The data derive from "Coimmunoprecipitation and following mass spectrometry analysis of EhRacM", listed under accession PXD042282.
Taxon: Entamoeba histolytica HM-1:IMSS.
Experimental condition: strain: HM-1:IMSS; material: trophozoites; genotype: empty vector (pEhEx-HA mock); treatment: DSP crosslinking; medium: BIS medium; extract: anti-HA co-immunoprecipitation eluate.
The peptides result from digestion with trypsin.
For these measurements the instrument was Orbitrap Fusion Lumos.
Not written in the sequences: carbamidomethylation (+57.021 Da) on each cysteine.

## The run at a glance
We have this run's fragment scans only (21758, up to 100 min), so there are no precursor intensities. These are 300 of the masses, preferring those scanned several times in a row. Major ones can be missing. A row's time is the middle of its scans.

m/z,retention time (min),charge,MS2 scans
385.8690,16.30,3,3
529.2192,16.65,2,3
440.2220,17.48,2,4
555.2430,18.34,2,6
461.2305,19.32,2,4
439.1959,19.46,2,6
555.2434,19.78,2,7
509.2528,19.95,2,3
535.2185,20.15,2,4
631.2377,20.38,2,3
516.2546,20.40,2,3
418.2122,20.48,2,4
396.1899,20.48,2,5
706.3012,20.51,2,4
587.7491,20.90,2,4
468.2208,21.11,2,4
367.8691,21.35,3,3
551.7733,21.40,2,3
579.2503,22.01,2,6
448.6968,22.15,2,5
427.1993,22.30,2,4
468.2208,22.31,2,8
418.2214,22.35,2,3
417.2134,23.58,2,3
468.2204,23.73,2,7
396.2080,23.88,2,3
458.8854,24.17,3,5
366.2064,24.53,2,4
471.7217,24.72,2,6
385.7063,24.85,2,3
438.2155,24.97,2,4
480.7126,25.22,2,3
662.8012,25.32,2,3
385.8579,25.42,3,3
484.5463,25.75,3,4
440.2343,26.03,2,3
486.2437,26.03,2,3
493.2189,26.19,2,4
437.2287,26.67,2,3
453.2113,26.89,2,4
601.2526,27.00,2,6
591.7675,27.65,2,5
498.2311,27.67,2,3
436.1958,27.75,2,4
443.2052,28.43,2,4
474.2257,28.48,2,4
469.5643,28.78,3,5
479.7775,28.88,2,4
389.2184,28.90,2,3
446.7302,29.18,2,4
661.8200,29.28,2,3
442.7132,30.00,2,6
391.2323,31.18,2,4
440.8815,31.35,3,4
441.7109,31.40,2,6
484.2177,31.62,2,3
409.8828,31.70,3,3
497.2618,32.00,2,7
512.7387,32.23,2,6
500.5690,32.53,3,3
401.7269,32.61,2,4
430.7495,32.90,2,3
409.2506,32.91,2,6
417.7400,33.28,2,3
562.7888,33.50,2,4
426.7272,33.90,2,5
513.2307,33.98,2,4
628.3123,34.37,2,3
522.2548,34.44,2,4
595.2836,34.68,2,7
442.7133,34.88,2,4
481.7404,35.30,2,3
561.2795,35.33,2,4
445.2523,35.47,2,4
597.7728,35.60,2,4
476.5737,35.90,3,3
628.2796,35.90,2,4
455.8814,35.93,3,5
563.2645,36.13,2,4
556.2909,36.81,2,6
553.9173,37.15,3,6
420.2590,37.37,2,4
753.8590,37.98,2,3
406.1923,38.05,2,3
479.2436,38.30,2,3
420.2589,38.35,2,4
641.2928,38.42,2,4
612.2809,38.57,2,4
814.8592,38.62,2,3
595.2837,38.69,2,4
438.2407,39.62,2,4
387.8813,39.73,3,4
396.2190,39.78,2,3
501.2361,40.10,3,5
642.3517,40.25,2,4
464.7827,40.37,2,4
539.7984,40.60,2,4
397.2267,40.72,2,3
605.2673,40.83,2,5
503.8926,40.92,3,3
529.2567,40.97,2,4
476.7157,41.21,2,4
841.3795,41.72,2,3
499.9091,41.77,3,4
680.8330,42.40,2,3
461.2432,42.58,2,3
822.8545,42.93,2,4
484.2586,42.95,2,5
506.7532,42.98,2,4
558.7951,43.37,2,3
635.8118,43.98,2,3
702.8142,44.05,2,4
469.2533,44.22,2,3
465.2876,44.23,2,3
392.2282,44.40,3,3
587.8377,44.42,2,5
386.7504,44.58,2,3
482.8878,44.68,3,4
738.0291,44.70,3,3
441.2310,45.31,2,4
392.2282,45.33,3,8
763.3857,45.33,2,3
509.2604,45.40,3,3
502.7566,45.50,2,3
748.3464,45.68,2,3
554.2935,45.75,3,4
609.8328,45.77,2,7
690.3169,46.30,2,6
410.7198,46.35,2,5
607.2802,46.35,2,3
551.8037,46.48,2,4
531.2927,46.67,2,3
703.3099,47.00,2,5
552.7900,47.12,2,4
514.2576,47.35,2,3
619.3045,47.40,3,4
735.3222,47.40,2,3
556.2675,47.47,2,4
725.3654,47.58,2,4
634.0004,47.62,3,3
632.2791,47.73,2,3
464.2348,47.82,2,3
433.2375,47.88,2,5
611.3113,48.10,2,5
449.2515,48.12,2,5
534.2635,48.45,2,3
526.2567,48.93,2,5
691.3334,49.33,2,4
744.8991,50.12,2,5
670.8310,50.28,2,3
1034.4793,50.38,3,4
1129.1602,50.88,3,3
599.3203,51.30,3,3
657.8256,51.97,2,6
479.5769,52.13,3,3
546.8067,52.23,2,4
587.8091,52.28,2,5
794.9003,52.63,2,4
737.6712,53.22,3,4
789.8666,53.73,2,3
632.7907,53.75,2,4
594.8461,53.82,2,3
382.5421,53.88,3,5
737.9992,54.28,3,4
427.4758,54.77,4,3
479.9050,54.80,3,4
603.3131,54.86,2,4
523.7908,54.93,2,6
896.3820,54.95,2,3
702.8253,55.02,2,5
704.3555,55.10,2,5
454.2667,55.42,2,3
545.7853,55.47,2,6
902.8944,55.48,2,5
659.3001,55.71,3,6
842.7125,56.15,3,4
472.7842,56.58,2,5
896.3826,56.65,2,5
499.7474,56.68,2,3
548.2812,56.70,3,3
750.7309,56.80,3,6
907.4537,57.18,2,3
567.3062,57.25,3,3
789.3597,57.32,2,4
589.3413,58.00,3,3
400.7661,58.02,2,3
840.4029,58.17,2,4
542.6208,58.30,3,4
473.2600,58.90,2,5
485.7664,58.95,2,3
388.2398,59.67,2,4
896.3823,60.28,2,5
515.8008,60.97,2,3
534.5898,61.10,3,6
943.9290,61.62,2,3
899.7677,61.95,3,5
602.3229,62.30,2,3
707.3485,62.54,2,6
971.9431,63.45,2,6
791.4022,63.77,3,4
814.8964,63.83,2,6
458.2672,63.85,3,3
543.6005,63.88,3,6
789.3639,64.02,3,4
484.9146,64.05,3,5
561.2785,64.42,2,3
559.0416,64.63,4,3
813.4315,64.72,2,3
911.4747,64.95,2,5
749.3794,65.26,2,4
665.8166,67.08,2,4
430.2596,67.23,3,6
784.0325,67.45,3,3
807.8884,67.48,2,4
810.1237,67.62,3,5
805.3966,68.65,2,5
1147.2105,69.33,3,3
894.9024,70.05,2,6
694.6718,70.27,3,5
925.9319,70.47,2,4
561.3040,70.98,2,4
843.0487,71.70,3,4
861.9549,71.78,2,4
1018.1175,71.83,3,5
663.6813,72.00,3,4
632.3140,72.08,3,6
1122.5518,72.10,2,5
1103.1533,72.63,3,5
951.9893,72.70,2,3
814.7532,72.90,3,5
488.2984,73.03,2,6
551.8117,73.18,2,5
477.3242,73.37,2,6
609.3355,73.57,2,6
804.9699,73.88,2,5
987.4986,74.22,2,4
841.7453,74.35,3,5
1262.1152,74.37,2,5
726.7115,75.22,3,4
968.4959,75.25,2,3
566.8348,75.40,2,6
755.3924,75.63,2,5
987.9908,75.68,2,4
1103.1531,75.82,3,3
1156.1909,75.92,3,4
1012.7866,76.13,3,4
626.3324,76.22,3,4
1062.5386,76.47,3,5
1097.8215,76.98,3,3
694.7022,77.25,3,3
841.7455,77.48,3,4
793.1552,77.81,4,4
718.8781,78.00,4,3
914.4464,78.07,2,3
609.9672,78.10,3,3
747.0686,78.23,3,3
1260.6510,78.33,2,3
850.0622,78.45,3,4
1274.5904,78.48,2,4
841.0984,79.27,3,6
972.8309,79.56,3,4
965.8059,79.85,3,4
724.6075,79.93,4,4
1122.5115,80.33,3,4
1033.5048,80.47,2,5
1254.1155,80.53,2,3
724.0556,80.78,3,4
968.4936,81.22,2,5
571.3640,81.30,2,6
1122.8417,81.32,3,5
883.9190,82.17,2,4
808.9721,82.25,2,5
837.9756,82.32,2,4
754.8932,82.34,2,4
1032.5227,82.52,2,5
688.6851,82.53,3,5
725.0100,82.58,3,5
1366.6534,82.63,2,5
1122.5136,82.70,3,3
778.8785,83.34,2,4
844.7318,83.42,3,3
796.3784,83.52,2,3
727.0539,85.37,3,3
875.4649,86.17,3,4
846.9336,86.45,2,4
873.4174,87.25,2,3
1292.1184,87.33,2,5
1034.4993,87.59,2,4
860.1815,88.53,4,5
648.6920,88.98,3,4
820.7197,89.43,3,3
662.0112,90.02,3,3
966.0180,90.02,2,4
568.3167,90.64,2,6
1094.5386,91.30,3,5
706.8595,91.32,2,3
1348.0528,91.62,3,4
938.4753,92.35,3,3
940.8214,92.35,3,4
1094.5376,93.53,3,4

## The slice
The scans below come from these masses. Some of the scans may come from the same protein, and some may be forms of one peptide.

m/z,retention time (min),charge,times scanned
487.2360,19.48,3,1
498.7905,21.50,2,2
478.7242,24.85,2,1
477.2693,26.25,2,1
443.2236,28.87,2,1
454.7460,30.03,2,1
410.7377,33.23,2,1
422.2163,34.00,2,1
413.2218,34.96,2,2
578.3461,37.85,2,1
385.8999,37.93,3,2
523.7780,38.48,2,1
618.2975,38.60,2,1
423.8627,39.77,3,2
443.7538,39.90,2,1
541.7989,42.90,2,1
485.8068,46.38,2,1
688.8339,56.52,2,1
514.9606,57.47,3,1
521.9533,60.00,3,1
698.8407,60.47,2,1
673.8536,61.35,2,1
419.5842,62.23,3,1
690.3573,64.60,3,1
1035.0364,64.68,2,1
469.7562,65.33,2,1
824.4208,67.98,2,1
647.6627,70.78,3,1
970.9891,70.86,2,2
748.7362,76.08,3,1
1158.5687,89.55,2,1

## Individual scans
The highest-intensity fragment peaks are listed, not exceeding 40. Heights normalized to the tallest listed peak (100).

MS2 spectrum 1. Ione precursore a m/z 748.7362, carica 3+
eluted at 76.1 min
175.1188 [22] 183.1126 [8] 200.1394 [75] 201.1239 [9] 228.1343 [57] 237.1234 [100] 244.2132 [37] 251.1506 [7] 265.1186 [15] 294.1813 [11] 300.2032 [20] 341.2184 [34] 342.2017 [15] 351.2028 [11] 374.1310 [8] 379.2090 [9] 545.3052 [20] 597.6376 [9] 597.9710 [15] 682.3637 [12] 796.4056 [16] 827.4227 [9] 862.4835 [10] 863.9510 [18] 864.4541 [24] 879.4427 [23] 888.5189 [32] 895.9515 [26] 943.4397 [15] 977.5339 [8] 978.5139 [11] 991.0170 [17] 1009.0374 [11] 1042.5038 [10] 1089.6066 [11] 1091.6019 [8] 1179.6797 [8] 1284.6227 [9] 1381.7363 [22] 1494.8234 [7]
Leading candidate: NILIHQLQELVM[Oxidation]NHQIER - 0.99
Protein: tryptophan--tRNA ligase (EHI_020240, C4M7U9)
Peak assignments:
mz,ion
175.1188,y1
545.3052,y4
682.3637,y5
796.4056,y6
943.4397,y7
1042.5038,y8
827.4227,y13^2
895.9515,y14^2
1009.0374,y16^2
228.1343,b2
341.2184,b3
1089.6066,b9
879.4427,y7-64
978.5139,y8-64
1091.6019,y9-64
863.9510,y14-64^2
200.1394,a2
251.1506,int(IH)
342.2017,int(ELV)
379.2090,int(IHQ)
864.4541,y14-64^2 iso1
Looks chimeric with: TYNGSDLISDYKPILVDGFK [z=3] - b2 265.1186, y2 294.1813, y3 351.2028, y8 888.5189, y10 1179.6797, y12 1381.7363, y13 1494.8234

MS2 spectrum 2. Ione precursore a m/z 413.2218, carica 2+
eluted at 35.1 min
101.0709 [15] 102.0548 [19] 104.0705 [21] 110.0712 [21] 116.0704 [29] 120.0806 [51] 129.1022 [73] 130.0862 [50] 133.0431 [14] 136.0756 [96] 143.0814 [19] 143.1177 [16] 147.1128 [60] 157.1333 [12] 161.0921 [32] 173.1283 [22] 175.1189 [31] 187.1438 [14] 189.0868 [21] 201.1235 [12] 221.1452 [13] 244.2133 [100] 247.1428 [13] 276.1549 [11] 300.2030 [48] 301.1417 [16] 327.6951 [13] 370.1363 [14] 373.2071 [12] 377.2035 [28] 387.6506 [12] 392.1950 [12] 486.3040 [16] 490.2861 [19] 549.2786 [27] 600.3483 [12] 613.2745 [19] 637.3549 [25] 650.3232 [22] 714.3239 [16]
Leading candidate: STFITEK - 0.99
Protein: Ribosomal protein L19 (EHI_110340, C4LU86)
Peak assignments:
mz,ion
147.1128,y1
276.1549,y2
377.2035,y3
490.2861,y4
637.3549,y5
189.0868,b2
129.1022,y1-18
130.0862,y1-17
161.0921,a2
102.0548,immonium E
120.0806,immonium F

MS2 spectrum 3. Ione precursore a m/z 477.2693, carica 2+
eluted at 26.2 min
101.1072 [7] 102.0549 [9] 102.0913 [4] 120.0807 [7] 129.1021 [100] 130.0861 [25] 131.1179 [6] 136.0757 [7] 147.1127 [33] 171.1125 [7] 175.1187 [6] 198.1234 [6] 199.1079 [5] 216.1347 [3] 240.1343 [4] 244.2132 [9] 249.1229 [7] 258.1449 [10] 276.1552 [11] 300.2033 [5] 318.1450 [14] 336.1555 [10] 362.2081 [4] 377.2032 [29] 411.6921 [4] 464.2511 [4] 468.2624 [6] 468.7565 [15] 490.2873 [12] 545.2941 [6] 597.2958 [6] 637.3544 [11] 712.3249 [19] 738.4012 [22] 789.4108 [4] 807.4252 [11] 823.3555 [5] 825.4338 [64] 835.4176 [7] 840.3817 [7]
Relative to scan 2, the neutral mass is about 128.10 Da heavier. The peaks in common include that scan's y1, y2, y3, y4 and y5.
Leading candidate: KSTFITEK - 0.99
Protein: Ribosomal protein L19 (EHI_110340, C4LU86)
Peak assignments:
mz,ion
147.1127,y1
276.1552,y2
377.2032,y3
490.2873,y4
637.3544,y5
738.4012,y6
825.4338,y7
216.1347,b2
464.2511,b4
807.4252,b7
129.1021,y1-18
130.0861,y1-17
258.1449,y2-18
198.1234,b2-18
199.1079,b2-17
789.4108,b7-18
101.1072,a1
468.2624,precursor-18^2
468.7565,precursor-17^2
249.1229,int(TF)
318.1450,int(STF-18)
336.1555,int(STF)
362.2081,int(TFI)
102.0549,immonium E
120.0807,immonium F

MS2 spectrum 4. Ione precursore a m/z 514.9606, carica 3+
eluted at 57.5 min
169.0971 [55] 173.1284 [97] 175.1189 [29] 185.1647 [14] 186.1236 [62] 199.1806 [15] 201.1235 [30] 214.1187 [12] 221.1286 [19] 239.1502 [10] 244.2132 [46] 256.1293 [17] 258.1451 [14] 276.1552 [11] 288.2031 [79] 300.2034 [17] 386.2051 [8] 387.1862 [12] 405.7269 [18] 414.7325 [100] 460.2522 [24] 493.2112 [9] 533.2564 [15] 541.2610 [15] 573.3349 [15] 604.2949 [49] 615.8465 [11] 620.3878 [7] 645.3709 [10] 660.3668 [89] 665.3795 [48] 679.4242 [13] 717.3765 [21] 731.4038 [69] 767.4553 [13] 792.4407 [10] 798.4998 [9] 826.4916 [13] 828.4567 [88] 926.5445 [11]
Leading candidate: NVVRPLFLAEQEK - 0.99
Protein: Beta-1,4-mannosyltransferase (EHI_028950, C4M4V9)
Peak assignments:
mz,ion
276.1552,y2
533.2564,y4
604.2949,y5
717.3765,y6
615.8465,y10^2
665.3795,y11^2
214.1187,b2
679.4242,b6
826.4916,b7
258.1451,y2-18
386.2051,y3-18
387.1862,y3-17
186.1236,a2
798.4998,a7
Looks chimeric with: SLPASIGDLR [z=2] - y1 175.1189, b2 201.1235, y2 288.2031, y4 460.2522, y5 573.3349, y6 660.3668, y7 731.4038, y8 828.4567

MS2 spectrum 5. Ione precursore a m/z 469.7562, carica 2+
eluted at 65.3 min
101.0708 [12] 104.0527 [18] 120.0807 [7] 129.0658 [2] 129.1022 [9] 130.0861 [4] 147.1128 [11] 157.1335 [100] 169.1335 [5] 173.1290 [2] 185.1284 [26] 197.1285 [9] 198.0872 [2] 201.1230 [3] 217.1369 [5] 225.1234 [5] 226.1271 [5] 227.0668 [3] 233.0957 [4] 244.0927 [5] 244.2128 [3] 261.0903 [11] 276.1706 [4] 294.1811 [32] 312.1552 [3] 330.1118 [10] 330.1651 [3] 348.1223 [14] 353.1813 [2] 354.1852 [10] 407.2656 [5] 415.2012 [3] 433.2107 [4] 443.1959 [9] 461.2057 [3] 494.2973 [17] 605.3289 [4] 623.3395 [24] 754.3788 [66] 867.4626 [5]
Leading candidate: ALMESIFK - 0.99
Protein: Ribosomal protein L19 (EHI_110340, C4LU86)
Peak assignments:
mz,ion
147.1128,y1
294.1811,y2
407.2656,y3
494.2973,y4
623.3395,y5
754.3788,y6
867.4626,y7
185.1284,b2
129.1022,y1-18
130.0861,y1-17
276.1706,y2-18
605.3289,y5-18
157.1335,a2
173.1290,int(SI-28)
201.1230,int(SI)
233.0957,int(ME-28)
261.0903,int(ME)
312.1552,int(ESI-18)
330.1118,int(MES-18)
330.1651,int(ESI)
348.1223,int(MES)
461.2057,int(LMES)
104.0527,immonium M
120.0807,immonium F

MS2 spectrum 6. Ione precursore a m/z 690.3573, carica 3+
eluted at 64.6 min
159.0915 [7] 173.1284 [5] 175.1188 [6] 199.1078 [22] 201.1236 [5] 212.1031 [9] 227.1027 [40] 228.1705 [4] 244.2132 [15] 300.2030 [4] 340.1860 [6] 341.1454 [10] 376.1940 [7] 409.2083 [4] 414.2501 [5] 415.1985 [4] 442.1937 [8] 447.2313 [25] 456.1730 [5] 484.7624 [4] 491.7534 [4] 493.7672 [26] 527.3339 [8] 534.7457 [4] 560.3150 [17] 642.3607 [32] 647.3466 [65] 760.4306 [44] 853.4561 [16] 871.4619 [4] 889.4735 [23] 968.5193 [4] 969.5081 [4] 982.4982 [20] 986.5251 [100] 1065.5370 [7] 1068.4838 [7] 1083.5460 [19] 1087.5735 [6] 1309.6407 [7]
Leading candidate: KVWLDPNETPEISLANSR - 0.90
Protein: Ribosomal protein L19 (EHI_110340, C4LU86)
Peak assignments:
mz,ion
175.1188,y1
376.1940,y3
447.2313,y4
560.3150,y5
647.3466,y6
760.4306,y7
889.4735,y8
986.5251,y9
493.7672,y9^2
1087.5735,y10
228.1705,b2
414.2501,b3
527.3339,b4
642.3607,b5
853.4561,b7
982.4982,b8
491.7534,b8^2
1083.5460,b9
1309.6407,b11
871.4619,y8-18
968.5193,y9-18
969.5081,y9-17
484.7624,y9-18^2
1065.5370,b9-18
173.1284,int(IS-28)
199.1078,int(TP)
201.1236,int(IS)
212.1031,int(PN)
227.1027,int(PE)
340.1860,int(PEI)
341.1454,int(PNE)
415.1985,int(WLD)
442.1937,int(PNET)
456.1730,int(DPNE)
159.0915,immonium W

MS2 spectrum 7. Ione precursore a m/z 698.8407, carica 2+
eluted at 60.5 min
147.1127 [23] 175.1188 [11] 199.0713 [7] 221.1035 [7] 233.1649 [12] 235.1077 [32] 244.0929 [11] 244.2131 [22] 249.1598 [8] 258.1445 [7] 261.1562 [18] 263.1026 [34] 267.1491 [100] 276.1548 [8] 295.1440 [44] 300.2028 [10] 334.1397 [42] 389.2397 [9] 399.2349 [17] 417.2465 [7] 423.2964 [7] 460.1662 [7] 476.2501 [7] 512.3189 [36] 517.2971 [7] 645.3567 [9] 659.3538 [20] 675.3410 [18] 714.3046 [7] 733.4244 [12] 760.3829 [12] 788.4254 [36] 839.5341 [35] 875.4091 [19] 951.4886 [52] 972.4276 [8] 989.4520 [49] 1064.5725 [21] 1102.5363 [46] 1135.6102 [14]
Leading candidate: FFLNDDQQLEK - 0.99
Protein: tryptophan--tRNA ligase (EHI_020240, C4M7U9)
Peak assignments:
mz,ion
147.1127,y1
276.1548,y2
389.2397,y3
517.2971,y4
645.3567,y5
760.3829,y6
875.4091,y7
989.4520,y8
1102.5363,y9
295.1440,b2
258.1445,y2-18
972.4276,y8-17
267.1491,a2
244.0929,int(DQ)

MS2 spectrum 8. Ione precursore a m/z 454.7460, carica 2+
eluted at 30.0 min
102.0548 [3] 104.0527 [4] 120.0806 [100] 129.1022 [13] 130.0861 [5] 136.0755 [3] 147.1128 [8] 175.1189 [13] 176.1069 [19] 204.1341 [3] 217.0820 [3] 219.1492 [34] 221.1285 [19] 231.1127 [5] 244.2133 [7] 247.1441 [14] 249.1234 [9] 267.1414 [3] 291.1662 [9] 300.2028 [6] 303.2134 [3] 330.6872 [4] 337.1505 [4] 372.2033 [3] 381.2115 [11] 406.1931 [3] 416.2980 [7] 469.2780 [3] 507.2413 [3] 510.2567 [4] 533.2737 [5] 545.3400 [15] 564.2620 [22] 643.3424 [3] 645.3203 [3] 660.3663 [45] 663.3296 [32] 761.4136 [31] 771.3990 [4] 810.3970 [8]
Leading candidate: FTDELKR - 0.98
Protein: 40S ribosomal protein S12 (EHI_186720, C4LVN9)
Peak assignments:
mz,ion
175.1189,y1
303.2134,y2
416.2980,y3
545.3400,y4
660.3663,y5
330.6872,y5^2
761.4136,y6
381.2115,y6^2
249.1234,b2
643.3424,y5-17
372.2033,y6-18^2
231.1127,b2-18
221.1285,a2
217.0820,int(TD)
102.0548,immonium E
120.0806,immonium F
Looks chimeric with: VFVGTDSGK [z=2] - y1 147.1128, y2 204.1341, b2 247.1441, y3 291.1662, y4 406.1931, y5 507.2413, y6 564.2620, y7 663.3296, y8 810.3970

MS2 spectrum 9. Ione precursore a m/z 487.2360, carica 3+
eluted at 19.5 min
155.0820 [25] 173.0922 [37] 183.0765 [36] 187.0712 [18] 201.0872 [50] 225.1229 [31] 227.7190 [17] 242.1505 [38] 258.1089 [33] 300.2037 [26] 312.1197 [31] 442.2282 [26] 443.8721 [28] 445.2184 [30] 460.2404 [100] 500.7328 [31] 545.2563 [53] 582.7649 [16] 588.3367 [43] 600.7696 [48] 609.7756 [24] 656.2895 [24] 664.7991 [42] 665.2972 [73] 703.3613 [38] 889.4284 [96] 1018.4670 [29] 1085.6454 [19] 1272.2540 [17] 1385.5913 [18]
Leading candidate: IQEAEGEDKPSEK - 0.99
Protein: Uncharacterized protein (EHI_020080, C4MAN1)
Peak assignments:
mz,ion
460.2404,y4
588.3367,y5
703.3613,y6
889.4284,y8
445.2184,y8^2
1018.4670,y9
545.2563,y10^2
609.7756,y11^2
242.1505,b2
442.2282,b4
500.7328,b9^2
173.0922,y3-18^2
600.7696,y11-18^2
664.7991,y12-18^2
665.2972,y12-17^2
225.1229,b2-17
183.0765,int(EA-18)
187.0712,int(EG)
201.0872,int(EA)
258.1089,int(QE)

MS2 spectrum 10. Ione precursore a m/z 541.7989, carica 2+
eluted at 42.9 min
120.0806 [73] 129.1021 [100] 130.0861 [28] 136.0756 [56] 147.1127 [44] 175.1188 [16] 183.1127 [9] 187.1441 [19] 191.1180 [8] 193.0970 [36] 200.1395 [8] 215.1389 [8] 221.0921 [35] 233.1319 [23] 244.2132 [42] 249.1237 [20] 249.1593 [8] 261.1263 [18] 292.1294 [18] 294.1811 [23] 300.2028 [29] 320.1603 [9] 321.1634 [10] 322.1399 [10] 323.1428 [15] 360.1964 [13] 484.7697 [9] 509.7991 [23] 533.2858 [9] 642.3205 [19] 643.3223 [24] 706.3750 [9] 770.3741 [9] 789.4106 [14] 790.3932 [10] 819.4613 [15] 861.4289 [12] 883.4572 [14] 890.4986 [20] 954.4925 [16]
Leading candidate: KALM[Oxidation]ESIFK - 0.99
Protein: Ribosomal protein L19 (EHI_110340, C4LU86)
Peak assignments:
mz,ion
147.1127,y1
294.1811,y2
770.3741,y6
883.4572,y7
954.4925,y8
200.1395,b2
789.4106,b7
129.1021,y1-18
130.0861,y1-17
706.3750,y6-64
819.4613,y7-64
890.4986,y8-64
183.1127,b2-17
509.7991,precursor-64^2
533.2858,precursor-17^2
120.0806,immonium F

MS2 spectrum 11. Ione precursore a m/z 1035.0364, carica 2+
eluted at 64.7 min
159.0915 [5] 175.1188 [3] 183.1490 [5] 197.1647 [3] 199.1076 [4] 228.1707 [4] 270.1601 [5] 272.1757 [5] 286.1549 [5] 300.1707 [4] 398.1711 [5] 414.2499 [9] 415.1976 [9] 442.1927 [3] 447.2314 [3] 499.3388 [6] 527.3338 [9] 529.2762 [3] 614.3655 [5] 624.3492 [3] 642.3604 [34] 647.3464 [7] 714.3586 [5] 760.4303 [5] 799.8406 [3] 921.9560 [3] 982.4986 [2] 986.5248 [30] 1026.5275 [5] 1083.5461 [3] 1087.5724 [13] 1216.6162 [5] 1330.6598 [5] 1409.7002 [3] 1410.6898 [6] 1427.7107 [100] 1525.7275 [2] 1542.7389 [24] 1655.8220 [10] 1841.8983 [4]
Same neutral mass as scan 6, at another charge and at about the same time. Recurring here: scan 6's b8, b9, y1, y4, y6, y7, y9 and y10.
Leading candidate: KVWLDPNETPEISLANSR - 0.99
Protein: Ribosomal protein L19 (EHI_110340, C4LU86)
Peak assignments:
mz,ion
175.1188,y1
447.2314,y4
647.3464,y6
760.4303,y7
986.5248,y9
1087.5724,y10
1216.6162,y11
1330.6598,y12
1427.7107,y13
714.3586,y13^2
1542.7389,y14
1655.8220,y15
1841.8983,y16
228.1707,b2
414.2499,b3
527.3338,b4
642.3604,b5
982.4986,b8
1083.5461,b9
1409.7002,y13-18
1410.6898,y13-17
624.3492,b5-18
499.3388,a4
614.3655,a5
1026.5275,precursor-17^2
199.1076,int(TP)
272.1757,int(WL-28)
286.1549,int(VW)
300.1707,int(WL)
415.1976,int(WLD)
442.1927,int(PNET)
159.0915,immonium W

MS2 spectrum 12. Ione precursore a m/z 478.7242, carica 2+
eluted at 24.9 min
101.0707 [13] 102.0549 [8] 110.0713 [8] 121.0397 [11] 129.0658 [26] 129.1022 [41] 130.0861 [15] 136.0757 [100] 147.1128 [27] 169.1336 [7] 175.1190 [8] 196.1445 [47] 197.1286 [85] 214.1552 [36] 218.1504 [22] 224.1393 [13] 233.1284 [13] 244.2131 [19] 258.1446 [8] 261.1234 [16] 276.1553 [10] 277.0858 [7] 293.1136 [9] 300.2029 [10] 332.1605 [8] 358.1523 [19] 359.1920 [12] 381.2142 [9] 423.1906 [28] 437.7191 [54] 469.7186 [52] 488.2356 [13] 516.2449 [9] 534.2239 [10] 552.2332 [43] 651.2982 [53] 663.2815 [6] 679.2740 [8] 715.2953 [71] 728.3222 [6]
Leading candidate: QIYEM[Oxidation]EK - 0.99
Protein: Uncharacterized protein (EHI_020080, C4MAN1)
Peak assignments:
mz,ion
147.1128,y1
276.1553,y2
423.1906,y3
552.2332,y4
715.2953,y5
358.1523,y5^2
129.1022,y1-18
130.0861,y1-17
258.1446,y2-18
359.1920,y3-64
488.2356,y4-64
534.2239,y4-18
651.2982,y5-64
224.1393,b2-18
516.2449,b4-18
663.2815,b5-18
101.0707,a1
214.1552,a2
469.7186,precursor-18^2
277.0858,int(EM[Oxidation])
293.1136,int(YE)
102.0549,immonium E
136.0757,immonium Y

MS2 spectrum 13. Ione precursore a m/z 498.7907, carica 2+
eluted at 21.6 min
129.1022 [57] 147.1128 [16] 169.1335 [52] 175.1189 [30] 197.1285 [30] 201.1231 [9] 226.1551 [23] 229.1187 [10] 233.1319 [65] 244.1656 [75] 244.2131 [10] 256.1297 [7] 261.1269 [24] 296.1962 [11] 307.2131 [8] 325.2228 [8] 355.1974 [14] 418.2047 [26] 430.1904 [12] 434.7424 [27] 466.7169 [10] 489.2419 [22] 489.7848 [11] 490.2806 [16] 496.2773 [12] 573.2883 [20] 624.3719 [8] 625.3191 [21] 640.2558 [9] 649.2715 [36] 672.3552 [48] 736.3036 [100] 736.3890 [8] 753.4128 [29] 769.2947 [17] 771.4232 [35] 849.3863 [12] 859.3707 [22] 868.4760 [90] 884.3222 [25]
Leading candidate: KPVVAEEPK - 0.99
Protein: Ribosomal protein L19 (EHI_110340, C4LU86)
Peak assignments:
mz,ion
147.1128,y1
244.1656,y2
573.2883,y5
672.3552,y6
771.4232,y7
868.4760,y8
434.7424,y8^2
226.1551,b2
325.2228,b3
624.3719,b6
753.4128,b7
129.1022,y1-18
355.1974,y3-18
307.2131,b3-18
736.3890,b7-17
489.7848,precursor-18^2
490.2806,precursor-17^2
169.1335,int(PV-28)
197.1285,int(PV)
296.1962,int(PVV)
496.2773,int(PVVAE)
625.3191,int(PVVAEE)

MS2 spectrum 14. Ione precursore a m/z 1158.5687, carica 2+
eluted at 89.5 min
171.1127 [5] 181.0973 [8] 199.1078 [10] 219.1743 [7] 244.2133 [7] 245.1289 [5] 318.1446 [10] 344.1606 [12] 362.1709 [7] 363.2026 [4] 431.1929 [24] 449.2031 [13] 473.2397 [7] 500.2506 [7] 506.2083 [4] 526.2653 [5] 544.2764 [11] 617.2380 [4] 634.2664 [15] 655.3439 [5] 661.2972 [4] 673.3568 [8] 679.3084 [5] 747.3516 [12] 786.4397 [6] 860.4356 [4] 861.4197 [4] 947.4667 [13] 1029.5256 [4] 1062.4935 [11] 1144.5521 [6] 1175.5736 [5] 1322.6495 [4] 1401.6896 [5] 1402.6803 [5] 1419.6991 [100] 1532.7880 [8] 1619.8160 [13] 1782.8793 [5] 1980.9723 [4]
Leading candidate: STFPTYSIPFIDSLIQDDEK - 0.99
Protein: Beta-1,4-mannosyltransferase (EHI_028950, C4M4V9)
Peak assignments:
mz,ion
506.2083,y4
634.2664,y5
747.3516,y6
860.4356,y7
947.4667,y8
1062.4935,y9
1175.5736,y10
1322.6495,y11
1419.6991,y12
1532.7880,y13
1619.8160,y14
1782.8793,y15
1980.9723,y17
617.2380,y5-17
1401.6896,y12-18
1402.6803,y12-17
318.1446,b3-18
679.3084,b6-18
171.1127,int(PT-28)
181.0973,int(PT-18)
199.1078,int(PT)
245.1289,int(FP)
344.1606,int(PTY-18)
362.1709,int(PTY)
449.2031,int(PTYS)
473.2397,int(PFID)
673.3568,int(PFIDSL)

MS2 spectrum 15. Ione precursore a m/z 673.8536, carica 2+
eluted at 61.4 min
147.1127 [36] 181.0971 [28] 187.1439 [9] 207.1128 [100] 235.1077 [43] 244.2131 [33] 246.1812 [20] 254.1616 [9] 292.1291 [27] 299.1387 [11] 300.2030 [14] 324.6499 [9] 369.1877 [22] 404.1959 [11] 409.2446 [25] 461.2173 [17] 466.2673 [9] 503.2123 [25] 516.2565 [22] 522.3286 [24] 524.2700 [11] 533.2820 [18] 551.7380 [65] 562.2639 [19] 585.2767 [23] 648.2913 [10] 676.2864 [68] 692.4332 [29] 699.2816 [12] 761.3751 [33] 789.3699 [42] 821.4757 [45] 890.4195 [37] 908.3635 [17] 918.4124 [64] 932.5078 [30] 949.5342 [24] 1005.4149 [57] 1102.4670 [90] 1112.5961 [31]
Leading candidate: AYYQEGILYVK - 0.99
Protein: Heat shock protein, Hsp20 family, putative (EHI_193390, C4M4U3)
Peak assignments:
mz,ion
147.1127,y1
246.1812,y2
409.2446,y3
522.3286,y4
692.4332,y6
821.4757,y7
949.5342,y8
1112.5961,y9
235.1077,b2
932.5078,y8-17
466.2673,y8-18^2
207.1128,a2

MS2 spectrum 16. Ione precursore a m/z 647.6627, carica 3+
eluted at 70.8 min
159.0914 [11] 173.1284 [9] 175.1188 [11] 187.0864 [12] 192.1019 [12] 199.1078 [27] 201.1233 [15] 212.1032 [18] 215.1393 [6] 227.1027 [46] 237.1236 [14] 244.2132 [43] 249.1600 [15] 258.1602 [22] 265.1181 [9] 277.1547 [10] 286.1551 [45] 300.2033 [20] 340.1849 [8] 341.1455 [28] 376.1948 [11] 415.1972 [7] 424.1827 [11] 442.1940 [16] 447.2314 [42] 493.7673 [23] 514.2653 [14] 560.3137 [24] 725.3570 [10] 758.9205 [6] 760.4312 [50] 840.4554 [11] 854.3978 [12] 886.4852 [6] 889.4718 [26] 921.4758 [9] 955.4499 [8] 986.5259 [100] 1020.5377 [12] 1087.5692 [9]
Compared with scan 6, the neutral mass is about 128.08 Da lighter. The peaks in common include that scan's y3, y4, y5, y7, y8, y9, y9^2 and y10. Moved by the same mass: scan 6's b5 to 514.2653 (b4 here), b7 to 725.3570 (b6 here), b8 to 854.3978 (b7 here), b9 to 955.4499 (b8 here).
Leading candidate: VWLDPNETPEISLANSR - 0.99
Protein: Ribosomal protein L19 (EHI_110340, C4LU86)
Peak assignments:
mz,ion
175.1188,y1
376.1948,y3
447.2314,y4
560.3137,y5
760.4312,y7
889.4718,y8
986.5259,y9
493.7673,y9^2
1087.5692,y10
286.1551,b2
514.2653,b4
725.3570,b6
854.3978,b7
955.4499,b8
258.1602,a2
173.1284,int(IS-28)
199.1078,int(TP)
201.1233,int(IS)
212.1032,int(PN)
227.1027,int(PE)
340.1849,int(PEI)
341.1455,int(PNE)
415.1972,int(WLD)
442.1940,int(PNET)
159.0914,immonium W

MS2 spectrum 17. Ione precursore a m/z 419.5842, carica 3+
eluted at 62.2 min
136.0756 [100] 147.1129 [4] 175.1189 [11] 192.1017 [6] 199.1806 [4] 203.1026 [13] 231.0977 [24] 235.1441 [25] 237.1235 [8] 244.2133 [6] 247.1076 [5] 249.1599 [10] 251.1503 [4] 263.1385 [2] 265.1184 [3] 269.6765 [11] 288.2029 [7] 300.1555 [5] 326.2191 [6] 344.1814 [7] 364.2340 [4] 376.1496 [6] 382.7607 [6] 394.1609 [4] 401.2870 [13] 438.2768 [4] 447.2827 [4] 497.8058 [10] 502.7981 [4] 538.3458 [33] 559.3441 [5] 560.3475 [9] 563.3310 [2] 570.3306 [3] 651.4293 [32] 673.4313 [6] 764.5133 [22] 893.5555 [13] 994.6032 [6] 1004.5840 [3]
Leading candidate: VYTEIIHIIR - 0.99
Protein: Uncharacterized protein (EHI_020080, C4MAN1)
Peak assignments:
mz,ion
175.1189,y1
288.2029,y2
401.2870,y3
538.3458,y4
269.6765,y4^2
651.4293,y5
326.2191,y5^2
764.5133,y6
382.7607,y6^2
893.5555,y7
447.2827,y7^2
994.6032,y8
497.8058,y8^2
263.1385,b2
438.2768,y7-18^2
570.3306,y9-18^2
235.1441,a2
203.1026,int(TE-28)
231.0977,int(TE)
237.1235,int(YT-28)
247.1076,int(YT-18)
251.1503,int(IH)
265.1184,int(YT)
344.1814,int(TEI)
364.2340,int(IIH)
376.1496,int(YTE-18)
394.1609,int(YTE)
136.0756,immonium Y

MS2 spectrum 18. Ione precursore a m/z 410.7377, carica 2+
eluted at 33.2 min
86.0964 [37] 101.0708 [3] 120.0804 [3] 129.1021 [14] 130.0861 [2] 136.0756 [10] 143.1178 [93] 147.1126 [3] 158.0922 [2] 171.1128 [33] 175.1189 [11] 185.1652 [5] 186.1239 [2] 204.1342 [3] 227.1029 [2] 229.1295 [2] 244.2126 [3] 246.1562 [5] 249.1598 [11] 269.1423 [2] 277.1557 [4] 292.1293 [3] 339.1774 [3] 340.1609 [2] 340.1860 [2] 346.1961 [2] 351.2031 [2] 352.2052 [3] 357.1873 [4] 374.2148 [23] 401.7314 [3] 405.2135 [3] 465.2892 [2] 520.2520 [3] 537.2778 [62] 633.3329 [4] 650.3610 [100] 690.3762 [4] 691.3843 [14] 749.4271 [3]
Leading candidate: AVLYQAR - 0.99
Protein: 40S ribosomal protein S12 (EHI_186720, C4LVN9)
Peak assignments:
mz,ion
175.1189,y1
246.1562,y2
374.2148,y3
537.2778,y4
269.1423,y4^2
650.3610,y5
749.4271,y6
171.1128,b2
158.0922,y1-17
229.1295,y2-17
357.1873,y3-17
520.2520,y4-17
633.3329,y5-17
143.1178,a2
401.7314,precursor-18^2
249.1598,int(LY-28)
277.1557,int(LY)
292.1293,int(YQ)
405.2135,int(LYQ)
86.0964,immonium L/I
101.0708,immonium Q
136.0756,immonium Y

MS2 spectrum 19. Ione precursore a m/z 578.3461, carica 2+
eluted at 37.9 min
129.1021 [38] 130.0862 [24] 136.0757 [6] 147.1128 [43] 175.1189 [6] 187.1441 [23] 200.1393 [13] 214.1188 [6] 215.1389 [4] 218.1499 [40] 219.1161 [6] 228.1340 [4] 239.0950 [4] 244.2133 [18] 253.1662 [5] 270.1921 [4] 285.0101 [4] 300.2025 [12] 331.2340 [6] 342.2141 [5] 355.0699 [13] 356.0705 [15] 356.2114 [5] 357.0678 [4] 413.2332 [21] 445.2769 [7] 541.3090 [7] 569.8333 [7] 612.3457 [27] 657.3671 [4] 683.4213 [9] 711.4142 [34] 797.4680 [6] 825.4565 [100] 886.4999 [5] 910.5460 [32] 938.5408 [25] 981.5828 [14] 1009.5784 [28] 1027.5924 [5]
Leading candidate: IRDGVAVNIAK - 0.99
Protein: 40S ribosomal protein S12 (EHI_186720, C4LVN9)
Peak assignments:
mz,ion
147.1128,y1
218.1499,y2
331.2340,y3
445.2769,y4
886.4999,y9
270.1921,b2
541.3090,b5
612.3457,b6
711.4142,b7
356.2114,b7^2
825.4565,b8
413.2332,b8^2
938.5408,b9
1009.5784,b10
129.1021,y1-18
130.0862,y1-17
200.1393,y2-18
253.1662,b2-17
683.4213,a7
797.4680,a8
910.5460,a9
981.5828,a10
569.8333,precursor-17^2
214.1188,int(VN)
228.1340,int(NI)

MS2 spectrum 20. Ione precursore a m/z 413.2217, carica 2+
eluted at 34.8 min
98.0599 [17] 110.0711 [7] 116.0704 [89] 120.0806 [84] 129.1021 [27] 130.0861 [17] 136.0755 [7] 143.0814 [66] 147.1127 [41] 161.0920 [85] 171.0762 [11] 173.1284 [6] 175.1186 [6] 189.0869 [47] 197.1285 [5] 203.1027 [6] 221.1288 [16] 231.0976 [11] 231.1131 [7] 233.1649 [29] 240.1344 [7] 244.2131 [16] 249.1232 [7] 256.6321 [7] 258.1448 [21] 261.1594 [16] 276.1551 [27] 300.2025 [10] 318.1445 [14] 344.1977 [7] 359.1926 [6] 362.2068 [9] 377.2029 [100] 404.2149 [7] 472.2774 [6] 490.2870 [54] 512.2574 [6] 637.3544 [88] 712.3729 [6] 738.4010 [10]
Same precursor as scan 2 and at about the same time. Shared peaks include that scan's b2, y1, y2, y3, y4 and y5.
Leading candidate: STFITEK - 0.99
Protein: Ribosomal protein L19 (EHI_110340, C4LU86)
Peak assignments:
mz,ion
147.1127,y1
276.1551,y2
377.2029,y3
490.2870,y4
637.3544,y5
738.4010,y6
189.0869,b2
129.1021,y1-18
130.0861,y1-17
258.1448,y2-18
359.1926,y3-18
472.2774,y4-18
171.0762,b2-18
318.1445,b3-18
161.0920,a2
404.2149,precursor-18^2
203.1027,int(TE-28)
221.1288,int(TF-28)
231.0976,int(TE)
231.1131,int(TF-18)
233.1649,int(FI-28)
249.1232,int(TF)
261.1594,int(FI)
344.1977,int(TFI-18)
362.2068,int(TFI)
120.0806,immonium F

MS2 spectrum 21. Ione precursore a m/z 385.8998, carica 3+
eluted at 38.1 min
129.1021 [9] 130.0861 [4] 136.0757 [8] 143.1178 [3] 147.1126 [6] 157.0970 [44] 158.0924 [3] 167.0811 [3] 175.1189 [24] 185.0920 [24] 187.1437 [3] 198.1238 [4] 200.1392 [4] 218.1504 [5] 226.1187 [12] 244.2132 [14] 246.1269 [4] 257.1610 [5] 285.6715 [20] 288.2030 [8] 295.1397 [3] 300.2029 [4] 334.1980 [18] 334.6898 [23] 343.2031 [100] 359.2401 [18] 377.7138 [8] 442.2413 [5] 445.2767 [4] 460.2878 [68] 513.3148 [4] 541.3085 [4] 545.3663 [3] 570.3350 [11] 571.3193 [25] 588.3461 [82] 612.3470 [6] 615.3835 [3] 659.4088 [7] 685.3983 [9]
Same neutral mass as scan 19, in a different charge state and at about the same time. The peaks in common include that scan's b5, b6, y1, y2 and y4.
Leading candidate: IRDGVAVNIAK - 0.90
Protein: 40S ribosomal protein S12 (EHI_186720, C4LVN9)
Peak assignments:
mz,ion
147.1126,y1
218.1504,y2
445.2767,y4
615.3835,y6
442.2413,b4
541.3085,b5
612.3470,b6
129.1021,y1-18
130.0861,y1-17
200.1392,y2-18
513.3148,a5

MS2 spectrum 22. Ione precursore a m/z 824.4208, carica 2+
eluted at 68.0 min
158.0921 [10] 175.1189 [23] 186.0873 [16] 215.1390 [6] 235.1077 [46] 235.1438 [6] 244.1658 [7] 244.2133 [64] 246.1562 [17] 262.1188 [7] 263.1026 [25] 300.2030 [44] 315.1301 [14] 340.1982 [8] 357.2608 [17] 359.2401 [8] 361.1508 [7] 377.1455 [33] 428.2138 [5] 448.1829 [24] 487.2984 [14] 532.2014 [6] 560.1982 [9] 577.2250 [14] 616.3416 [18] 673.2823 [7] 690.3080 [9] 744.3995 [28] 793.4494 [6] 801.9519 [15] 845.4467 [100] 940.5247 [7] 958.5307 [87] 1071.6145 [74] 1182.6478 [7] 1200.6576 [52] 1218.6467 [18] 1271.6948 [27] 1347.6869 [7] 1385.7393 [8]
Leading candidate: DFNAELLTQEQIAR - 0.99
Protein: tryptophan--tRNA ligase (EHI_020240, C4M7U9)
Peak assignments:
mz,ion
175.1189,y1
246.1562,y2
359.2401,y3
487.2984,y4
616.3416,y5
744.3995,y6
845.4467,y7
958.5307,y8
1071.6145,y9
1200.6576,y10
1271.6948,y11
1385.7393,y12
263.1026,b2
377.1455,b3
448.1829,b4
577.2250,b5
690.3080,b6
158.0921,y1-17
940.5247,y8-18
1182.6478,y10-18
560.1982,b5-17
673.2823,b6-17
235.1077,a2
186.0873,int(NA)
215.1390,int(LT)
262.1188,int(FN)
315.1301,int(NAE)
428.2138,int(NAEL)

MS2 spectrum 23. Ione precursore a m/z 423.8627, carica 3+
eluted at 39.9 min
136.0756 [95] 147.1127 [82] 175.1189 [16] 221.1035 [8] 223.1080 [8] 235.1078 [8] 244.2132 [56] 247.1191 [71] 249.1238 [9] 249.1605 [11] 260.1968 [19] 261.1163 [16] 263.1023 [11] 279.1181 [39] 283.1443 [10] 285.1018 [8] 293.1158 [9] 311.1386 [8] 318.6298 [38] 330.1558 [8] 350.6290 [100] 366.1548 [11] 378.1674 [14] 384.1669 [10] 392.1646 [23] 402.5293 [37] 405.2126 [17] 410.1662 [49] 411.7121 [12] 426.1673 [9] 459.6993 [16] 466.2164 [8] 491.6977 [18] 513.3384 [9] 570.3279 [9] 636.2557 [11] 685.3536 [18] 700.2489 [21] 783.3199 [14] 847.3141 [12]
Leading candidate: HM[Oxidation]YHDFYLK - 0.99
Protein: Ribosomal protein L19 (EHI_110340, C4LU86)
Peak assignments:
mz,ion
147.1127,y1
260.1968,y2
570.3279,y4
685.3536,y5
411.7121,y6^2
285.1018,b2
293.1158,b4^2
700.2489,b5
350.6290,b5^2
847.3141,b6
221.1035,b2-64
384.1669,b3-64
636.2557,b5-64
783.3199,b6-64
402.5293,precursor-64^3
235.1078,int(DF-28)
263.1023,int(DF)
283.1443,int(FY-28)
311.1386,int(FY)
426.1673,int(DFY)
136.0756,immonium Y

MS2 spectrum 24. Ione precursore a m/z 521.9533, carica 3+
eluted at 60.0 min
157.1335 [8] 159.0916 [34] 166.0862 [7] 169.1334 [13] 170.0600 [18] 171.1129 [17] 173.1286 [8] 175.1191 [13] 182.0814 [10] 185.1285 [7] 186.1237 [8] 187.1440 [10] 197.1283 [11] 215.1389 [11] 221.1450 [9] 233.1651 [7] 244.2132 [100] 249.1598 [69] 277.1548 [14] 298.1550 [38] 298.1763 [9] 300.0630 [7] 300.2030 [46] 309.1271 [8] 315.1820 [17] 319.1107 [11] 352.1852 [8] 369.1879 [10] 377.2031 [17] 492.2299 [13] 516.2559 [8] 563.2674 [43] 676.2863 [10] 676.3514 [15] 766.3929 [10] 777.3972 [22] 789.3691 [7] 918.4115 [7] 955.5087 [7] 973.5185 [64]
Leading candidate: YLWKPVTIADTEK - 0.99
Protein: tryptophan--tRNA ligase (EHI_020240, C4M7U9)
Peak assignments:
mz,ion
377.2031,y3
492.2299,y4
563.2674,y5
676.3514,y6
777.3972,y7
973.5185,y9
277.1548,b2
955.5087,y9-18
249.1598,a2
298.1763,int(PVT)
159.0916,immonium W

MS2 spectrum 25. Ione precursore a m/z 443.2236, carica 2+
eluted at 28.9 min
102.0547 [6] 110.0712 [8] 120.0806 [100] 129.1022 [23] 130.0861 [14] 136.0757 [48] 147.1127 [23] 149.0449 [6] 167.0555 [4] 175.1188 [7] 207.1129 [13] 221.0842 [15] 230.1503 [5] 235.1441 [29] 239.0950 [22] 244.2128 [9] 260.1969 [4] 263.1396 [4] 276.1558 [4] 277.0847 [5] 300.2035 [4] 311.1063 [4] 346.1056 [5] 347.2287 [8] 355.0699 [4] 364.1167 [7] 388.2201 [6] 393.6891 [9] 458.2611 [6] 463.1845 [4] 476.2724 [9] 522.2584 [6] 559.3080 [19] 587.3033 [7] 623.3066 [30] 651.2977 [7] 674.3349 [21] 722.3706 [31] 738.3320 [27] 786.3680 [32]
Leading candidate: VYM[Oxidation]ESIK - 0.99
Protein: Uncharacterized protein (EHI_020080, C4MAN1)
Peak assignments:
mz,ion
147.1127,y1
260.1969,y2
347.2287,y3
476.2724,y4
623.3066,y5
786.3680,y6
393.6891,y6^2
263.1396,b2
129.1022,y1-18
130.0861,y1-17
458.2611,y4-18
559.3080,y5-64
722.3706,y6-64
235.1441,a2
346.1056,int(M[Oxidation]ES-18)
364.1167,int(M[Oxidation]ES)
102.0547,immonium E
136.0757,immonium Y

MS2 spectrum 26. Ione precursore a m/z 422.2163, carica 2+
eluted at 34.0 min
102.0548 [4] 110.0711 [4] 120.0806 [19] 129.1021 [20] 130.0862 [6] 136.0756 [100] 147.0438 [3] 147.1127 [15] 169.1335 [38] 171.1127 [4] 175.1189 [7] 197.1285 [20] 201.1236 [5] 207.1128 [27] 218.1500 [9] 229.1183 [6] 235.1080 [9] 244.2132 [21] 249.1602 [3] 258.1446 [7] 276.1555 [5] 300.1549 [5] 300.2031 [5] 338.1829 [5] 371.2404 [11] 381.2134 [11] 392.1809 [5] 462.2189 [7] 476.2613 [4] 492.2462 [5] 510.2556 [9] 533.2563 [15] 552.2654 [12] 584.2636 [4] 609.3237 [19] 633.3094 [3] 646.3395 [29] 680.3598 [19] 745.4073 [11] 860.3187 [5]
Leading candidate: YAVEYAK - 0.99
Protein: Uncharacterized protein (EHI_020080, C4MAN1)
Peak assignments:
mz,ion
147.1127,y1
218.1500,y2
381.2134,y3
510.2556,y4
609.3237,y5
680.3598,y6
235.1080,b2
129.1021,y1-18
130.0862,y1-17
201.1236,y2-17
492.2462,y4-18
207.1128,a2
171.1127,int(AV)
229.1183,int(VE)
300.1549,int(AVE)
392.1809,int(VEY)
102.0548,immonium E
136.0756,immonium Y

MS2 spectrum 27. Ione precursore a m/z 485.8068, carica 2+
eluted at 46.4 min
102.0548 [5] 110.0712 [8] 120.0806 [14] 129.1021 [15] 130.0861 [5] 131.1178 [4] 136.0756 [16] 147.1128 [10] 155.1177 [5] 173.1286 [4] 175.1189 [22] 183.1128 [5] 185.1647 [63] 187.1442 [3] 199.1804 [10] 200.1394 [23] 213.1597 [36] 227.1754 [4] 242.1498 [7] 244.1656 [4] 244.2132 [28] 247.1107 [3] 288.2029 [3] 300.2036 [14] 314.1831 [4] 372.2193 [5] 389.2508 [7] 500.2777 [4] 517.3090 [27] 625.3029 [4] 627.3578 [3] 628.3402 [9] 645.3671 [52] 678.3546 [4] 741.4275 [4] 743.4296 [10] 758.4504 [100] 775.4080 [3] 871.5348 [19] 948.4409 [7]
Leading candidate: VLLQQTIR - 0.99
Protein: Uncharacterized protein (EHI_020080, C4MAN1)
Peak assignments:
mz,ion
175.1189,y1
288.2029,y2
389.2508,y3
517.3090,y4
645.3671,y5
758.4504,y6
871.5348,y7
213.1597,b2
500.2777,y4-17
627.3578,y5-18
628.3402,y5-17
314.1831,y5-18^2
741.4275,y6-17
185.1647,a2
199.1804,int(LL-28)
227.1754,int(LL)
242.1498,int(LQ)

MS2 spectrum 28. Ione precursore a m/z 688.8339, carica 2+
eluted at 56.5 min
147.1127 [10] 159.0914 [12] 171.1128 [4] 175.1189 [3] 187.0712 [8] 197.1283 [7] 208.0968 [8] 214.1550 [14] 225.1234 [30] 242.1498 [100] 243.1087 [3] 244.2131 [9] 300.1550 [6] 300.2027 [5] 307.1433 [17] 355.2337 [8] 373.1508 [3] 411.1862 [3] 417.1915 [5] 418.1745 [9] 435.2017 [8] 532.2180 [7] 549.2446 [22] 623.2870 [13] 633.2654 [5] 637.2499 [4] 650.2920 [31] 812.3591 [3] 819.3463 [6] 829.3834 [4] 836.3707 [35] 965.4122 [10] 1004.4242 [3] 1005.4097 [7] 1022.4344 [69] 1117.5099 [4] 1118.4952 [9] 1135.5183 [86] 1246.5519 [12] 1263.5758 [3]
Leading candidate: IQLGEWTNQCK - 0.99
Protein: 40S ribosomal protein S12 (EHI_186720, C4LVN9)
Peak assignments:
mz,ion
147.1127,y1
307.1433,y2
435.2017,y3
549.2446,y4
650.2920,y5
836.3707,y6
965.4122,y7
1022.4344,y8
1135.5183,y9
1263.5758,y10
242.1498,b2
355.2337,b3
417.1915,y3-18
418.1745,y3-17
532.2180,y4-17
633.2654,y5-17
819.3463,y6-17
1004.4242,y8-18
1005.4097,y8-17
1117.5099,y9-18
1118.4952,y9-17
1246.5519,y10-17
623.2870,y10-18^2
225.1234,b2-17
214.1550,a2
171.1128,int(LG)
187.0712,int(GE)
243.1087,int(NQ)
300.1550,int(LGE)
373.1508,int(GEW)
159.0914,immonium W

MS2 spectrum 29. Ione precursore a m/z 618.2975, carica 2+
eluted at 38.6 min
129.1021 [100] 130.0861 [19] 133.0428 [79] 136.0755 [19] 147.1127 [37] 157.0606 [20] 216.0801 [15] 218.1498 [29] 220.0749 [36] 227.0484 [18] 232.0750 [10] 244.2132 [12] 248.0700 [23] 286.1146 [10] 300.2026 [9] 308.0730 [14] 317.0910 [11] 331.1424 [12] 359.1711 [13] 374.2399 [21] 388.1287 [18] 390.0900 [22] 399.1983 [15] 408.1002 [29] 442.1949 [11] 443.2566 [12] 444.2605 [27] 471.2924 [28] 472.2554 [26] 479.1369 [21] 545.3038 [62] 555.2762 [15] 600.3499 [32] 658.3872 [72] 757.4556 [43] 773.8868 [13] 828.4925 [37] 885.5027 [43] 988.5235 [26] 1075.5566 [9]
Leading candidate: CSCAVIGNNIK - 0.99
Protein: 40S ribosomal protein S12 (EHI_186720, C4LVN9)
Peak assignments:
mz,ion
147.1127,y1
374.2399,y3
545.3038,y5
658.3872,y6
757.4556,y7
828.4925,y8
988.5235,y9
1075.5566,y10
248.0700,b2
408.1002,b3
479.1369,b4
129.1021,y1-18
130.0861,y1-17
390.0900,b3-18
133.0428,a1
220.0749,a2
232.0750,int(CA)
286.1146,int(GNN)
331.1424,int(CAV)
399.1983,int(IGNN)

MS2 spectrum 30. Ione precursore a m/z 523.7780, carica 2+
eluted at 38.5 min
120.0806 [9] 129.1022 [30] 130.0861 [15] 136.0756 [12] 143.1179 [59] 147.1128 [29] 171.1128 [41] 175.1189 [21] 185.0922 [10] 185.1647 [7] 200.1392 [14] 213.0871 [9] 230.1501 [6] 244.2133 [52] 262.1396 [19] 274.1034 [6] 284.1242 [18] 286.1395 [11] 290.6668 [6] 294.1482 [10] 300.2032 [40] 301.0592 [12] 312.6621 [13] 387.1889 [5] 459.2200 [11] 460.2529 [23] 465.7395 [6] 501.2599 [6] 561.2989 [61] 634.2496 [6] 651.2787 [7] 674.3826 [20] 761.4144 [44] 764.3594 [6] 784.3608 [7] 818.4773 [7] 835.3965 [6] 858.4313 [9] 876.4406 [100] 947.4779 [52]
Leading candidate: VADSLTGVER - 0.99
Protein: Uncharacterized protein (EHI_020080, C4MAN1)
Peak assignments:
mz,ion
175.1189,y1
460.2529,y4
561.2989,y5
674.3826,y6
761.4144,y7
876.4406,y8
947.4779,y9
171.1128,b2
286.1395,b3
858.4313,y8-18
143.1179,a2
274.1034,int(ADS)
387.1889,int(ADSL)

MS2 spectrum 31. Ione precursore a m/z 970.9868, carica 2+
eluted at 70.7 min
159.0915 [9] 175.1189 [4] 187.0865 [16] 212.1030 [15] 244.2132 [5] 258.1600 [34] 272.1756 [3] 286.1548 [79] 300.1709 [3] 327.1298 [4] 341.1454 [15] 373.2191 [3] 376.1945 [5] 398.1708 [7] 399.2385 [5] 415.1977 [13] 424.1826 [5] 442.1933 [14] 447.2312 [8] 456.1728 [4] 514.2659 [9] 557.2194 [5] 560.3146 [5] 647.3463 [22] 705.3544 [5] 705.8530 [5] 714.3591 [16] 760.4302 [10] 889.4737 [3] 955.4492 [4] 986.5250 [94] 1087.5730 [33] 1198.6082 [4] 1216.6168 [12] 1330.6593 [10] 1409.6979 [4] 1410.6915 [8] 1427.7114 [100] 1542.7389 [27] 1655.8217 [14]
Same neutral mass as scan 16, in a different charge state and at about the same time. The peaks in common include scan 16's y1, y3, y4, y5, y7, y8, y9 and y10.
Leading candidate: VWLDPNETPEISLANSR - 0.99
Protein: Ribosomal protein L19 (EHI_110340, C4LU86)
Peak assignments:
mz,ion
175.1189,y1
376.1945,y3
447.2312,y4
560.3146,y5
647.3463,y6
760.4302,y7
889.4737,y8
986.5250,y9
1087.5730,y10
1216.6168,y11
1330.6593,y12
1427.7114,y13
714.3591,y13^2
1542.7389,y14
1655.8217,y15
286.1548,b2
399.2385,b3
514.2659,b4
955.4492,b8
1198.6082,y11-18
1409.6979,y13-18
1410.6915,y13-17
705.3544,y13-18^2
705.8530,y13-17^2
258.1600,a2
212.1030,int(PN)
272.1756,int(WL-28)
300.1709,int(WL)
327.1298,int(DPN)
341.1454,int(PNE)
415.1977,int(WLD)
442.1933,int(PNET)
456.1728,int(DPNE)
159.0915,immonium W

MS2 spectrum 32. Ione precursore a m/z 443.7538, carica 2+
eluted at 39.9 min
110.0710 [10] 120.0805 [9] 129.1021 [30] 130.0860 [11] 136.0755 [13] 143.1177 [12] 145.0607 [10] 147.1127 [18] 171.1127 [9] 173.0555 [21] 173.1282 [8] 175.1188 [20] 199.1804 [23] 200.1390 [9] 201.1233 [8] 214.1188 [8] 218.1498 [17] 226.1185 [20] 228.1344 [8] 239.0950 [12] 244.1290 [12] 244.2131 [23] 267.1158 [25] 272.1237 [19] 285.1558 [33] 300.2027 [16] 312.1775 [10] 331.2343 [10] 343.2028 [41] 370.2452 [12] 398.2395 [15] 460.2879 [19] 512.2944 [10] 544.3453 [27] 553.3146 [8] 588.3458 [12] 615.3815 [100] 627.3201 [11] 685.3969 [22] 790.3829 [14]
Relative to scan 21, the neutral mass is about 269.18 Da lighter. Shared peaks include scan 21's y1, y2 and y6. Shifted by that mass: that scan's b4 to 173.0555 (b2 here), b5 to 272.1237 (b3 here).
Leading candidate: DGVAVNIAK - 0.99
Protein: 40S ribosomal protein S12 (EHI_186720, C4LVN9)
Peak assignments:
mz,ion
147.1127,y1
218.1498,y2
331.2343,y3
544.3453,y5
615.3815,y6
173.0555,b2
272.1237,b3
129.1021,y1-18
130.0860,y1-17
200.1390,y2-18
201.1233,y2-17
145.0607,a2
244.1290,a3
228.1344,int(GVA)
285.1558,int(AVN)
398.2395,int(AVNI)

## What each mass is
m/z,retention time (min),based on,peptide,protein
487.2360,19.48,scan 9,IQEAEGEDKPSEK,Uncharacterized protein (C4MAN1)
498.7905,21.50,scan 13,KPVVAEEPK,Ribosomal protein L19 (C4LU86)
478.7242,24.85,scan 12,QIYEM[Oxidation]EK,Uncharacterized protein (C4MAN1)
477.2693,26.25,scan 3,KSTFITEK,Ribosomal protein L19 (C4LU86)
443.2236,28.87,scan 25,VYM[Oxidation]ESIK,Uncharacterized protein (C4MAN1)
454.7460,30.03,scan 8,FTDELKR,40S ribosomal protein S12 (C4LVN9)
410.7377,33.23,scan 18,AVLYQAR,40S ribosomal protein S12 (C4LVN9)
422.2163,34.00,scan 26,YAVEYAK,Uncharacterized protein (C4MAN1)
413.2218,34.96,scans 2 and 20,STFITEK,Ribosomal protein L19 (C4LU86)
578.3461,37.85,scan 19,IRDGVAVNIAK,40S ribosomal protein S12 (C4LVN9)
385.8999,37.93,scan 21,IRDGVAVNIAK,40S ribosomal protein S12 (C4LVN9)
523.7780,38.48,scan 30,VADSLTGVER,Uncharacterized protein (C4MAN1)
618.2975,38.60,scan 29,CSCAVIGNNIK,40S ribosomal protein S12 (C4LVN9)
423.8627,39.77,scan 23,HM[Oxidation]YHDFYLK,Ribosomal protein L19 (C4LU86)
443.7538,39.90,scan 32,DGVAVNIAK,40S ribosomal protein S12 (C4LVN9)
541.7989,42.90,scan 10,KALM[Oxidation]ESIFK,Ribosomal protein L19 (C4LU86)
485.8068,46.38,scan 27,VLLQQTIR,Uncharacterized protein (C4MAN1)
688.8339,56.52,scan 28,IQLGEWTNQCK,40S ribosomal protein S12 (C4LVN9)
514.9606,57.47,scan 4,NVVRPLFLAEQEK,"Beta-1,4-mannosyltransferase (C4M4V9)"
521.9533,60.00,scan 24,YLWKPVTIADTEK,tryptophan--tRNA ligase (C4M7U9)
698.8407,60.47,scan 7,FFLNDDQQLEK,tryptophan--tRNA ligase (C4M7U9)
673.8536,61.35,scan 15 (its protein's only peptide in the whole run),AYYQEGILYVK,"Heat shock protein, Hsp20 family, putative (C4M4U3) (rests on one peptide)"
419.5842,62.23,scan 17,VYTEIIHIIR,Uncharacterized protein (C4MAN1)
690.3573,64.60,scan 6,KVWLDPNETPEISLANSR,Ribosomal protein L19 (C4LU86)
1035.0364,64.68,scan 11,KVWLDPNETPEISLANSR,Ribosomal protein L19 (C4LU86)
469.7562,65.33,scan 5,ALMESIFK,Ribosomal protein L19 (C4LU86)
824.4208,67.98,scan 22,DFNAELLTQEQIAR,tryptophan--tRNA ligase (C4M7U9)
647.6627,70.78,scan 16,VWLDPNETPEISLANSR,Ribosomal protein L19 (C4LU86)
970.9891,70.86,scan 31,VWLDPNETPEISLANSR,Ribosomal protein L19 (C4LU86)
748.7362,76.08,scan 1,NILIHQLQELVM[Oxidation]NHQIER,tryptophan--tRNA ligase (C4M7U9)
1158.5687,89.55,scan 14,STFPTYSIPFIDSLIQDDEK,"Beta-1,4-mannosyltransferase (C4M4V9)"

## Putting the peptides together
- Scans 1, 7, 22 and 24: 4 peptides of tryptophan--tRNA ligase (EHI_020240, C4M7U9). These scans cover residues 27-40, 122-134, 321-331 and 348-365 of its 385 residues.
- Scans 2, 3, 5, 6, 10, 11, 13, 16, 20, 23 and 31: 8 peptides of Ribosomal protein L19 (EHI_110340, C4LU86). These scans cover residues 21-38, 118-126, 136-144 and 162-178 of its 198 residues.
- Scans 4 and 14: 2 peptides of Beta-1,4-mannosyltransferase (EHI_028950, C4M4V9). These scans cover residues 216-235 and 412-424 of its 427 residues.
- Scans 8, 18, 19, 21, 28, 29 and 32: 6 peptides of 40S ribosomal protein S12 (EHI_186720, C4LVN9). These scans cover residues 23-29 and 86-125 of its 132 residues.
- Scans 9, 12, 17, 25, 26, 27 and 30: 7 peptides of Uncharacterized protein (EHI_020080, C4MAN1). These scans cover residues 77-84, 107-116, 146-152, 154-160, 174-186, 203-212 and 234-240 of its 270 residues.